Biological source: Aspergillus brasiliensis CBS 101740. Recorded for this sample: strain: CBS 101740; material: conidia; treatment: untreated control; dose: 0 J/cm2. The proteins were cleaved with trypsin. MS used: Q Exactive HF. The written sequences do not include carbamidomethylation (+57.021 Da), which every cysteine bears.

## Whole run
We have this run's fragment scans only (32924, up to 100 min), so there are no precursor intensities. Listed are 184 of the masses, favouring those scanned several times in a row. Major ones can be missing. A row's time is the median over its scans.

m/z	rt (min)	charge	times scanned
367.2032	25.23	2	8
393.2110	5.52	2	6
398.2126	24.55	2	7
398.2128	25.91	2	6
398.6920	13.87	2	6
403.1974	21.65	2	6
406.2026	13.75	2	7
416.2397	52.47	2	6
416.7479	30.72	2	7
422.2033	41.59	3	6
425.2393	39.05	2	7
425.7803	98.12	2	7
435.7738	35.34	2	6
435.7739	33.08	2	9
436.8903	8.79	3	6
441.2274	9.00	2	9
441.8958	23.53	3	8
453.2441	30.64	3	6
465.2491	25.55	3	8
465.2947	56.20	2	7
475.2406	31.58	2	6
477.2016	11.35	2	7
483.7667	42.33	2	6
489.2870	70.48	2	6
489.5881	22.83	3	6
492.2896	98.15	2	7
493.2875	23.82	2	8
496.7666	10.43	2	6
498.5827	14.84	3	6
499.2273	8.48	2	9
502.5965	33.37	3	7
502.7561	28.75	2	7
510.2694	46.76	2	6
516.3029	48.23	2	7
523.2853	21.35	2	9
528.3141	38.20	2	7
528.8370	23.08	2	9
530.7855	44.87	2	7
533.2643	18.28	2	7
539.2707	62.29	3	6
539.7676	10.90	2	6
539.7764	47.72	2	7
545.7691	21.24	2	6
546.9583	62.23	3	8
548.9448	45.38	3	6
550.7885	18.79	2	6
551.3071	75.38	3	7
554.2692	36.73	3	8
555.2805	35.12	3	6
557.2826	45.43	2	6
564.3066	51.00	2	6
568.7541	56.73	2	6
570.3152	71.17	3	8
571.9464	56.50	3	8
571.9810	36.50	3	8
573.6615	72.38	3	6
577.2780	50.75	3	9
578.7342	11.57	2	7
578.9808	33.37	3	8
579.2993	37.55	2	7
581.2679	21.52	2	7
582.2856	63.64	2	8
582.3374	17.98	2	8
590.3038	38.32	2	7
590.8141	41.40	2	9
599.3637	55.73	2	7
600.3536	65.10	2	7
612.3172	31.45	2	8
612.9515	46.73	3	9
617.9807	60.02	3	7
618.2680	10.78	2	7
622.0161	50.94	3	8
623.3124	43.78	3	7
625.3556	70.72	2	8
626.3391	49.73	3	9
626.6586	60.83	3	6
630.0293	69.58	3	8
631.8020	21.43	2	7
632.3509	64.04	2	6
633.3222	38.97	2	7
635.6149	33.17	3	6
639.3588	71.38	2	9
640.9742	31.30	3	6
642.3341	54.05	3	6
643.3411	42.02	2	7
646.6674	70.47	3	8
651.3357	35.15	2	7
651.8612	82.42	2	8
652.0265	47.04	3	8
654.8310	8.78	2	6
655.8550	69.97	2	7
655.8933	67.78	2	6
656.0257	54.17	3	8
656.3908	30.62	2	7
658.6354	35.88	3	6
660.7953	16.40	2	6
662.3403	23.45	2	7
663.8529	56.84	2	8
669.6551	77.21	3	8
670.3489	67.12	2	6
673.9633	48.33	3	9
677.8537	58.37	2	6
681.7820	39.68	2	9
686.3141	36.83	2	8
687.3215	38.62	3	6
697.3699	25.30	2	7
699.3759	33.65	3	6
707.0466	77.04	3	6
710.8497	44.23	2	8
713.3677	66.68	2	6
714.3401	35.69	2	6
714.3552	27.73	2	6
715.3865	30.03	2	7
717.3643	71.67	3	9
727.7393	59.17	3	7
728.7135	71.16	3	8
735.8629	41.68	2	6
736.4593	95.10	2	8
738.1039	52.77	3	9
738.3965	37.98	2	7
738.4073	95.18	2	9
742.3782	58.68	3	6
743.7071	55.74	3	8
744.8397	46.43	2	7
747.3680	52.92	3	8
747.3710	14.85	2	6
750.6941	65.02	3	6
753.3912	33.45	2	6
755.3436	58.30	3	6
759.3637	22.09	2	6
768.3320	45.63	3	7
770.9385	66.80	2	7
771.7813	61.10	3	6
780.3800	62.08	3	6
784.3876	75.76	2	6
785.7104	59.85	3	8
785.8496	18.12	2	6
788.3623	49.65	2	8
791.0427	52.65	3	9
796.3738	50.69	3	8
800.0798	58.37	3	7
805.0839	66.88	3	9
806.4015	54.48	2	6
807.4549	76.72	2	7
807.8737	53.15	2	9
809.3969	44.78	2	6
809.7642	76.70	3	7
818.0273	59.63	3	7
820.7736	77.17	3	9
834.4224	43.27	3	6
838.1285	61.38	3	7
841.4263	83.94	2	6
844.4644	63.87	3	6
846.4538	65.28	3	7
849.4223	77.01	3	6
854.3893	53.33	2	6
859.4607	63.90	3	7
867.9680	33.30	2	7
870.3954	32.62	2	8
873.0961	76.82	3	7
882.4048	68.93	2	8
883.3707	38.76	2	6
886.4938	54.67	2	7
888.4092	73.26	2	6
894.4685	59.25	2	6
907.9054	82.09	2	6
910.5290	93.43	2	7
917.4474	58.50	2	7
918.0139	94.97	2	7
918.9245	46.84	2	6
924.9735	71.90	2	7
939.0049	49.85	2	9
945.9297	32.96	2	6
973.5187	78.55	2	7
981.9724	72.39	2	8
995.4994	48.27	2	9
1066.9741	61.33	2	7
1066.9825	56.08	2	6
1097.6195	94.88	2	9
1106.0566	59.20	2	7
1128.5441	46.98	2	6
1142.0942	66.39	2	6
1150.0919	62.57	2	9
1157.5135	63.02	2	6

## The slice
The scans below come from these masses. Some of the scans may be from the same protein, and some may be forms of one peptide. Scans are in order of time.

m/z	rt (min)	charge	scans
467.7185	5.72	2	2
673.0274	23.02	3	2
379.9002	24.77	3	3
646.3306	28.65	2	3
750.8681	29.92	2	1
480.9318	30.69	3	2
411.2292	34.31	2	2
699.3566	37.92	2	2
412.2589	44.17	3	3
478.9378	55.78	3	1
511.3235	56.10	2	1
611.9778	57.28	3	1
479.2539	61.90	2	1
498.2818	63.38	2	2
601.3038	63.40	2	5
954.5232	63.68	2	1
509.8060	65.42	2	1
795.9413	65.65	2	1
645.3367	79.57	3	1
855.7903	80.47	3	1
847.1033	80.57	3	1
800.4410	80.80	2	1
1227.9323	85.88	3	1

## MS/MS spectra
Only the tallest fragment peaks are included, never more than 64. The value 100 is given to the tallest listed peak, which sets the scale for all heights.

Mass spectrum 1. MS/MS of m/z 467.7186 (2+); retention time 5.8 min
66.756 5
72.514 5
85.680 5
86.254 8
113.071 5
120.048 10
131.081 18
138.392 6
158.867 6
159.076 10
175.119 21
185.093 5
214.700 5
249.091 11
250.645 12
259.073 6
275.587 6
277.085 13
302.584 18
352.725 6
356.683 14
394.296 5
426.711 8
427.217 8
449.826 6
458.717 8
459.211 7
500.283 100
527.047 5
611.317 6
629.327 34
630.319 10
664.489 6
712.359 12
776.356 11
Peptide candidates:
1) GTM(ox)EPVER (98%)
Protein: Endoplasmic reticulum chaperone BIP (ASPBRDRAFT_54786, A0A1L9UND1)
Peak identities:
a2+: 131.081
b2+: 159.076
y1+: 175.119
internal-TM(ox): 249.091
y4++: 250.645
internal-M(ox)E-H2O: 259.073
internal-M(ox)E: 277.085
prec-H2O++: 458.717
y4+: 500.283
y5-H2O+: 611.317
y5+: 629.327
y6-CH4SO+: 712.359
y6+: 776.356

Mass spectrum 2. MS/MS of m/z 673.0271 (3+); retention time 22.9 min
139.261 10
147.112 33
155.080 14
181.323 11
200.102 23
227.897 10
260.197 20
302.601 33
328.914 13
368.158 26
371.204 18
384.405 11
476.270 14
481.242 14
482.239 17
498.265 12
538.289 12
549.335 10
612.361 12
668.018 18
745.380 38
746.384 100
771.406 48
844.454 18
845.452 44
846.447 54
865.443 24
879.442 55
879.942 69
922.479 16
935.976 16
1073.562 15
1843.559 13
Peptide candidates: none found

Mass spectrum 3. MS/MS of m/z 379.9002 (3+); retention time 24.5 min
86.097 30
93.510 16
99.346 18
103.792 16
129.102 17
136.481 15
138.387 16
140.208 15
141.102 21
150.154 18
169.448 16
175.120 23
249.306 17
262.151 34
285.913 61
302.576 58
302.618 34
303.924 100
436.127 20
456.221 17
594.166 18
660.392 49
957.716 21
Peptide candidates: no confident match

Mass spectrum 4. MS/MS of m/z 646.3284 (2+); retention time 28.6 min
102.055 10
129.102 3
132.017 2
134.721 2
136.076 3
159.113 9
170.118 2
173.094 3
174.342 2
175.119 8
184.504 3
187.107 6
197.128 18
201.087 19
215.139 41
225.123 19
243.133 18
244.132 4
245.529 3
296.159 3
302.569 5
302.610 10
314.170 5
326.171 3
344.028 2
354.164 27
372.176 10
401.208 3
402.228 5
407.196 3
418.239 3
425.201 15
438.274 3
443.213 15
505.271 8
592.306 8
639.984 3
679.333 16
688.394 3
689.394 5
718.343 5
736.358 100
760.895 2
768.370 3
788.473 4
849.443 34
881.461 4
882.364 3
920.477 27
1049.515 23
Peptide candidates:
1) EIEALGSSSGSVR (99%)
Protein: Peptidyl-prolyl cis-trans isomerase (ASPBRDRAFT_42598, A0A1L9UMX5)
Peak identities:
a1+: 102.055
internal-SV-CO: 159.113
internal-EA-CO: 173.094
y1+: 175.119
internal-SV: 187.107
internal-EA: 201.087
a2+: 215.139
b2-H2O+: 225.123
b2+: 243.133
internal-IEA-H2O: 296.159
internal-IEA: 314.170
b3-H2O+: 354.164
b3+: 372.176
y4-NH3+: 401.208
y4+: 418.239
b4-H2O+: 425.201
b4+: 443.213
y5+: 505.271
y6+: 592.306
y7+: 679.333
y8-H2O+: 718.343
y8+: 736.358
y9+: 849.443
y10+: 920.477
y11+: 1049.515

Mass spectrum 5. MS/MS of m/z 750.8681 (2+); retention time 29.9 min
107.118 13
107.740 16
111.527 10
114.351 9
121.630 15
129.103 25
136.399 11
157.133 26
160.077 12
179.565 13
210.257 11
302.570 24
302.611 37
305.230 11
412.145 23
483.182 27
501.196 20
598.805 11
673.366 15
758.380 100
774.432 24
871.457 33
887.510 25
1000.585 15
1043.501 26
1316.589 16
Peptide candidates:
1) ALSGEGDLPASGAEAR (90%)
Protein: Gfo/Idh/MocA-like oxidoreductase N-terminal domain-containing protein (ASPBRDRAFT_57958, A0A1L9UAE0)
Peak identities:
a2+: 157.133
y8+: 758.380
y9+: 871.457
y11+: 1043.501
y14+: 1316.589

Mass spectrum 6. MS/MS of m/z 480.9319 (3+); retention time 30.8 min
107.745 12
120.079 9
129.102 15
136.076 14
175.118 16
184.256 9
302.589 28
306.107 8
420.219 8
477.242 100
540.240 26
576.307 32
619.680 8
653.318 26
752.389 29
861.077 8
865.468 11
Peptide candidates:
1) SSVHEIVLVGGSTR (99%)
Protein: Endoplasmic reticulum chaperone BIP (ASPBRDRAFT_54786, A0A1L9UND1)
Peak identities:
y1+: 175.118
y4+: 420.219
y5+: 477.242
b5+: 540.240
y6+: 576.307
b6+: 653.318
b7+: 752.389
b8+: 865.468

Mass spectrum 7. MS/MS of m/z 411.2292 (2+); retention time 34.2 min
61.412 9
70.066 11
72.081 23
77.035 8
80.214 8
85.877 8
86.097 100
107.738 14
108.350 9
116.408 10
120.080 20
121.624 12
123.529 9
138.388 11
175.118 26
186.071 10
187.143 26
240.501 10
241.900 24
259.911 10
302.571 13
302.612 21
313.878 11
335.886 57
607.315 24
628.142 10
Peptide candidates: unassigned

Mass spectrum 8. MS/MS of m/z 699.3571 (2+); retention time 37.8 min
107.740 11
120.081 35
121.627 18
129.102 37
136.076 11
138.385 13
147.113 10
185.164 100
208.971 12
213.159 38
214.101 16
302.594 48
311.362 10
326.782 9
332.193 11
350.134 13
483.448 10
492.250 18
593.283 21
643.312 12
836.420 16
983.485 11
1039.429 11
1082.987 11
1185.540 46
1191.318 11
Peptide candidates:
1) LVSDFFNKDANK (90%)
Protein: Endoplasmic reticulum chaperone BIP (ASPBRDRAFT_54786, A0A1L9UND1)
Peak identities:
imm F: 120.081
y1-H2O+: 129.102
y1+: 147.113
a2+: 185.164
b2+: 213.159
y3+: 332.193
internal-SDF: 350.134
y8++: 492.250
y10++: 593.283
y7+: 836.420
y8+: 983.485
y10+: 1185.540

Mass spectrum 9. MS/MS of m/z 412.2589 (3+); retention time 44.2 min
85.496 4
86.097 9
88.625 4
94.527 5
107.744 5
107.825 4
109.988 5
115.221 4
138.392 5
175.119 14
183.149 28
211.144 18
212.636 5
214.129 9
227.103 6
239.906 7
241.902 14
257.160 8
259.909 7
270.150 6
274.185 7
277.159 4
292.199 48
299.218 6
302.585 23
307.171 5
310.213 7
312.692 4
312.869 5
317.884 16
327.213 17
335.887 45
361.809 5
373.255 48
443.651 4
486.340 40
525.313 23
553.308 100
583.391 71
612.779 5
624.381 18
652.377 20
Peptide candidates:
1) GRLPEVPIVVR (99%)
Protein: ATP-dependent DNA helicase CHL1 (ASPBRDRAFT_51127, A0A1L9V387)
Peak identities:
imm L/I: 86.097
y1+: 175.119
internal-LP-CO: 183.149
internal-LP: 211.144
b4++: 212.636
b2+: 214.129
internal-PE: 227.103
y2-NH3+: 257.160
y2+: 274.185
b5++: 277.159
y5++: 292.199
a3+: 299.218
internal-VPI: 310.213
b3+: 327.213
y3+: 373.255
y4+: 486.340
a5+: 525.313
b5+: 553.308
y5+: 583.391
a6+: 624.381
b6+: 652.377

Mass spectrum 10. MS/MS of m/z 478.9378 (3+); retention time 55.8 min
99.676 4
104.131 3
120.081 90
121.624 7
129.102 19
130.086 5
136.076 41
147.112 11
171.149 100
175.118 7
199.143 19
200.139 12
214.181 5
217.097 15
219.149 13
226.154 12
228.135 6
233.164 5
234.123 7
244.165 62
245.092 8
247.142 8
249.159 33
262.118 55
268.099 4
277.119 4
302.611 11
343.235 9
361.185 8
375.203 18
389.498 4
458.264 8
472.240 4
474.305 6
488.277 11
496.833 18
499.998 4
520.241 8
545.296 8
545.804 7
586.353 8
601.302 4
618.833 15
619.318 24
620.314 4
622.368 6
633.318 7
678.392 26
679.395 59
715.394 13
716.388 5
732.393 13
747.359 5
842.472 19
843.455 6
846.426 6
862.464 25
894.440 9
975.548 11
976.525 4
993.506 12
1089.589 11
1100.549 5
Peptide candidates:
1) VVFNLFEKDVPK (99%)
Protein: Peptidyl-prolyl cis-trans isomerase (ASPBRDRAFT_42598, A0A1L9UMX5)
Peak identities:
imm F: 120.081
y1-H2O+: 129.102
y1-NH3+: 130.086
y1+: 147.112
a2+: 171.149
b2+: 199.143
internal-NL-CO: 200.139
internal-VF-CO: 219.149
y2-H2O+: 226.154
internal-NL: 228.135
internal-FN-CO: 234.123
y2+: 244.165
internal-VF: 247.142
internal-FN: 262.118
internal-FE: 277.119
y3+: 343.235
internal-VFN: 361.185
internal-FNL: 375.203
y4+: 458.264
internal-EKDV: 472.240
y8++: 488.277
internal-FEKD: 520.241
y9++: 545.296
y5+: 586.353
y10++: 618.833
y6+: 715.394
y7+: 862.464
y8+: 975.548
y9+: 1089.589

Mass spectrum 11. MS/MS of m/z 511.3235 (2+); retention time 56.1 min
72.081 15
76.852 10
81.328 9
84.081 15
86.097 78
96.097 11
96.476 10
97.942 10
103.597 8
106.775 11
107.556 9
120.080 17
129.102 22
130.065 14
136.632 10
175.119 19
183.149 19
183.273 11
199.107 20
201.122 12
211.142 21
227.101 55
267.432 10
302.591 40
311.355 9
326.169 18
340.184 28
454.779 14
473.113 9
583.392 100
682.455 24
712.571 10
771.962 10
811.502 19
Compared with scan 9, the neutral mass is about 213.12 Da lighter. Recurring here: that scan's y1+ and y5+. Moved by the same mass: scan 9's b5+ to 340.184 (b3+ here).
Peptide candidates:
1) LPEVPIVVR (99%)
Protein: ATP-dependent DNA helicase CHL1 (ASPBRDRAFT_51127, A0A1L9V387)
Peak identities:
imm V: 72.081
imm L/I: 86.097
y1+: 175.119
a2+: 183.149
internal-PE-CO: 199.107
b2+: 211.142
internal-PE: 227.101
internal-PEV: 326.169
b3+: 340.184
y8++: 454.779
y5+: 583.392
y6+: 682.455
y7+: 811.502

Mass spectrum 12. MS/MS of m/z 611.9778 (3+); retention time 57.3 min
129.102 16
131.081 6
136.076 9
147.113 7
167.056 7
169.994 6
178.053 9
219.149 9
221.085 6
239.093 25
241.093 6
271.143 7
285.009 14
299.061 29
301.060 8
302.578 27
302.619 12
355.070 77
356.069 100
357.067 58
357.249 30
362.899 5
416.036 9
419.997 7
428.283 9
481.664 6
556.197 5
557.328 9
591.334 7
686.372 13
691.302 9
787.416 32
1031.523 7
Peptide candidates: none found

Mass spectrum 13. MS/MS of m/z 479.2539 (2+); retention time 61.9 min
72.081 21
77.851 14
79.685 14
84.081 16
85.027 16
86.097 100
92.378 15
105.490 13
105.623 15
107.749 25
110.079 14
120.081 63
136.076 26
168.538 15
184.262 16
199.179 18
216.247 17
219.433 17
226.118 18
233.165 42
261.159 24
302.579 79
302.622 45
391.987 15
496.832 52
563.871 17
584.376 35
Peptide candidates: unidentified

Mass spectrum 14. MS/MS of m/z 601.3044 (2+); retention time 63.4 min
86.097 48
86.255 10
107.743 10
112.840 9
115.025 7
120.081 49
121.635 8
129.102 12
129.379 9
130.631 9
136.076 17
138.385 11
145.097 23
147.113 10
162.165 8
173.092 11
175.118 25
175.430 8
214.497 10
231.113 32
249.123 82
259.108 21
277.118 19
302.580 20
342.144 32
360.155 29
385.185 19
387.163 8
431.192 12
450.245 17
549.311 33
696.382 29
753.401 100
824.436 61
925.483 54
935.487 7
Peptide candidates: unknown

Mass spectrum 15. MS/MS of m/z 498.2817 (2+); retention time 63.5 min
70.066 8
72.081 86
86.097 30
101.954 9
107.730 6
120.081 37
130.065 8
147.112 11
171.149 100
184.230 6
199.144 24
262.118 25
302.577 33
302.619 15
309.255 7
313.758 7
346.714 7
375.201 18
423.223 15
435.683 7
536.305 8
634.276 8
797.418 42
Relative to scan 10, this peptide measures about 439.24 Da lighter. Recurring here: scan 10's b2+ and y1+. Moved by the same mass: scan 10's y7+ to 423.223 (y3+ here), y8+ to 536.305 (y4+ here).
Peptide candidates:
1) VVFNLFEK (98%)
Protein: Peptidyl-prolyl cis-trans isomerase (ASPBRDRAFT_42598, A0A1L9UMX5)
Peak identities:
imm V: 72.081
imm L/I: 86.097
imm F: 120.081
y1+: 147.112
a2+: 171.149
b2+: 199.144
internal-FN: 262.118
internal-FNL: 375.201
y3+: 423.223
y4+: 536.305
y6+: 797.418

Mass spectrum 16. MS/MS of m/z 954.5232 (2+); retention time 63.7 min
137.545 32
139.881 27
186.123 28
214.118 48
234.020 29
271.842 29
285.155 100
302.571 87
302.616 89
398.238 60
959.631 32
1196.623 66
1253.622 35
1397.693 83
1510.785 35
Peptide candidates:
1) NVAIIGSGPAGLAAADQLNR (90%)
Protein: Glutamate synthase [NADH] (ASPBRDRAFT_195651, A0A1L9UMR5)
Peak identities:
a2+: 186.123
b2+: 214.118
b3+: 285.155
b4+: 398.238
y12+: 1196.623
y15+: 1397.693
y16+: 1510.785

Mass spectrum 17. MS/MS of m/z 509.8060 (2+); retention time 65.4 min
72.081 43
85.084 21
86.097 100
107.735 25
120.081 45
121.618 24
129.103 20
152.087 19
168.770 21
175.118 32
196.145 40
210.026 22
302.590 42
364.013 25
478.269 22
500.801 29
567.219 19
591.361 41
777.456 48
Peptide candidates:
1) QLSVLGVFR (98%)
Protein: Serum paraoxonase/arylesterase family protein (ASPBRDRAFT_114000, A0A1L9V3F1)
Peak identities:
imm V: 72.081
imm L/I: 86.097
imm F: 120.081
y1+: 175.118
y4+: 478.269
prec-H2O++: 500.801
y5+: 591.361
y7+: 777.456

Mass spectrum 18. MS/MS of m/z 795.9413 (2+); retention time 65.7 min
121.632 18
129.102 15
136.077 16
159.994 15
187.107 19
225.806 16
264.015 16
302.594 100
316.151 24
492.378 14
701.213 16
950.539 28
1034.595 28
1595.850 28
Peptide candidates:
1) SVELQPSLVQSYIK (60%)
2) something unlisted (40%)
Protein: Uncharacterized protein (ASPBRDRAFT_134507, A0A1L9U8C5), if the peptide is right
Peak identities:
y1-H2O+: 129.102
imm Y: 136.077
b2+: 187.107
b3+: 316.151
y9+: 1034.595

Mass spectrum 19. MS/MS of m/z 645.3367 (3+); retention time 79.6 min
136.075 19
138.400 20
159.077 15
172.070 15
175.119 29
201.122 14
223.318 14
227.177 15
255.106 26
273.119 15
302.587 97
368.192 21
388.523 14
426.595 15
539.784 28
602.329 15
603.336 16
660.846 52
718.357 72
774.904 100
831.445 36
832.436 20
Peptide candidates:
1) GGGTLLDLEFLTDDVGRR (90%)
Protein: Saccharopine dehydrogenase [NAD(+), L-lysine-forming] (ASPBRDRAFT_51745, A0A1L9UWK4)
Peak identities:
internal-GT: 159.077
b3+: 172.070
y1+: 175.119
internal-LL: 227.177
b4-H2O+: 255.106
b4+: 273.119
b5-H2O+: 368.192
y9++: 539.784
y5+: 602.329
y11++: 660.846
y12++: 718.357
y13++: 774.904
y14++: 831.445

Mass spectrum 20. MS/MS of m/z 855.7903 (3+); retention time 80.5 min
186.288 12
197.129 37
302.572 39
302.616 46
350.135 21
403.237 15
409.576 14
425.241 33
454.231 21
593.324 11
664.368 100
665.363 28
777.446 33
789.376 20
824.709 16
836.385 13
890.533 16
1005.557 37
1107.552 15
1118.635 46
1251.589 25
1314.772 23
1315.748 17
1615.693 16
Peptide candidates:
1) DAYLSGQKTDTAPVIDLLPLGYSK (90%)
Protein: ATP-dependent DNA helicase CHL1 (ASPBRDRAFT_51127, A0A1L9V387)
Peak identities:
internal-PV: 197.129
b3+: 350.135
internal-PVID: 425.241
y4+: 454.231
y6+: 664.368
y7+: 777.446
y8+: 890.533
y9+: 1005.557
y10+: 1118.635
b12+: 1251.589
y12+: 1314.772

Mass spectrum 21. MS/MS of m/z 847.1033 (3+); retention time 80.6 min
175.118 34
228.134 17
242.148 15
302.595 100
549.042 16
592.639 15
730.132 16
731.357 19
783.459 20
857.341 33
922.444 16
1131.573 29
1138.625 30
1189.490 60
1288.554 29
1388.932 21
Peptide candidates:
1) KELLEGILGANLVGFQTEEYCR (90%)
Protein: Uncharacterized protein (ASPBRDRAFT_48613, A0A1L9U4S3)
Peak identities:
y1+: 175.118
internal-NL: 228.134
internal-LGA: 242.148
b7+: 783.459
y6+: 857.341
y9+: 1189.490
y10+: 1288.554

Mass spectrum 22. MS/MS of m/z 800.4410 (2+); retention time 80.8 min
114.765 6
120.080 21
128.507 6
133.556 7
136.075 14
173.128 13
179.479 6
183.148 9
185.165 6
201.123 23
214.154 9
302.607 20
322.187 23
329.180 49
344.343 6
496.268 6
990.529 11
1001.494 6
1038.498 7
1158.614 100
Peptide candidates:
1) SLQIPAPTLELDFR (90%)
Protein: Uncharacterized protein (ASPBRDRAFT_31896, A0A1L9UED0)
Peak identities:
imm F: 120.080
a2+: 173.128
b2+: 201.123
y2+: 322.187
b3+: 329.180
y8+: 990.529
y10+: 1158.614

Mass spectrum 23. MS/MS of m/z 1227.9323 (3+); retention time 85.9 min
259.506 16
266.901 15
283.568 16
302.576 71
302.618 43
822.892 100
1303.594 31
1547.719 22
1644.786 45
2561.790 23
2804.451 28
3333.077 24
Peptide candidates:
1) ADKDLFELDALESESLIFPPFPASDENTSGGQLK selected as M+1 (60%)
2) something unlisted (40%)
Protein: EDC4-like protein pdc1 beta-propeller domain-containing protein (ASPBRDRAFT_42762, A0A1L9UMN5), if the peptide is right
Peak identities:
y16++: 822.892
y13+: 1303.594
y15+: 1547.719
y16+: 1644.786

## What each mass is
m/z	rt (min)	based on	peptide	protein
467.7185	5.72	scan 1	GTM(ox)EPVER	Endoplasmic reticulum chaperone BIP (A0A1L9UND1)
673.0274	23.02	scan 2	unknown	-
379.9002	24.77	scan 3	unknown	-
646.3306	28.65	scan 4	EIEALGSSSGSVR	Peptidyl-prolyl cis-trans isomerase (A0A1L9UMX5)
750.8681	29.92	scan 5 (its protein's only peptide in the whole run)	ALSGEGDLPASGAEAR	Gfo/Idh/MocA-like oxidoreductase N-terminal domain-containing protein (A0A1L9UAE0) (rests on one peptide)
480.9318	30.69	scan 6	SSVHEIVLVGGSTR	Endoplasmic reticulum chaperone BIP (A0A1L9UND1)
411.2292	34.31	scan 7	unknown	-
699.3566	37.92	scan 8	LVSDFFNKDANK	Endoplasmic reticulum chaperone BIP (A0A1L9UND1)
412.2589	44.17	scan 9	GRLPEVPIVVR	ATP-dependent DNA helicase CHL1 (A0A1L9V387)
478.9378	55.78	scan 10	VVFNLFEKDVPK	Peptidyl-prolyl cis-trans isomerase (A0A1L9UMX5)
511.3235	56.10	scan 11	LPEVPIVVR	ATP-dependent DNA helicase CHL1 (A0A1L9V387)
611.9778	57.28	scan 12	unknown	-
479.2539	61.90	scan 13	unknown	-
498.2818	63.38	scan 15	VVFNLFEK	Peptidyl-prolyl cis-trans isomerase (A0A1L9UMX5)
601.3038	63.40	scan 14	unknown	-
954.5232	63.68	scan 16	NVAIIGSGPAGLAAADQLNR	Glutamate synthase [NADH] (A0A1L9UMR5)
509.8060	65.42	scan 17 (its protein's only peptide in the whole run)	QLSVLGVFR	Serum paraoxonase/arylesterase family protein (A0A1L9V3F1) (rests on one peptide)
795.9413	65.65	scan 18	SVELQPSLVQSYIK (uncertain)	Uncharacterized protein (A0A1L9U8C5), if the peptide is right
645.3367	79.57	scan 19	GGGTLLDLEFLTDDVGRR	Saccharopine dehydrogenase [NAD(+), L-lysine-forming] (A0A1L9UWK4)
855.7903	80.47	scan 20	DAYLSGQKTDTAPVIDLLPLGYSK	ATP-dependent DNA helicase CHL1 (A0A1L9V387)
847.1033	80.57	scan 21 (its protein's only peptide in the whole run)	KELLEGILGANLVGFQTEEYCR	Uncharacterized protein (A0A1L9U4S3) (rests on one peptide)
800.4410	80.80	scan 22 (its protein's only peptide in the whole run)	SLQIPAPTLELDFR	Uncharacterized protein (A0A1L9UED0) (rests on one peptide)
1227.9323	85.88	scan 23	ADKDLFELDALESESLIFPPFPASDENTSGGQLK selected as M+1 (uncertain)	EDC4-like protein pdc1 beta-propeller domain-containing protein (A0A1L9UMN5), if the peptide is right

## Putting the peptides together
- Scans 1, 6 and 8: 3 peptides of Endoplasmic reticulum chaperone BIP (ASPBRDRAFT_54786, A0A1L9UND1). These scans cover residues 310-317, 327-340 and 347-358 of its 637 residues.
- Scans 4, 10 and 15: 3 peptides of Peptidyl-prolyl cis-trans isomerase (ASPBRDRAFT_42598, A0A1L9UMX5). These scans cover residues 26-37 and 149-161 of its 174 residues.
- Scans 9, 11 and 20: 3 peptides of ATP-dependent DNA helicase CHL1 (ASPBRDRAFT_51127, A0A1L9V387). These scans cover residues 906-929 and 934-944 of its 967 residues.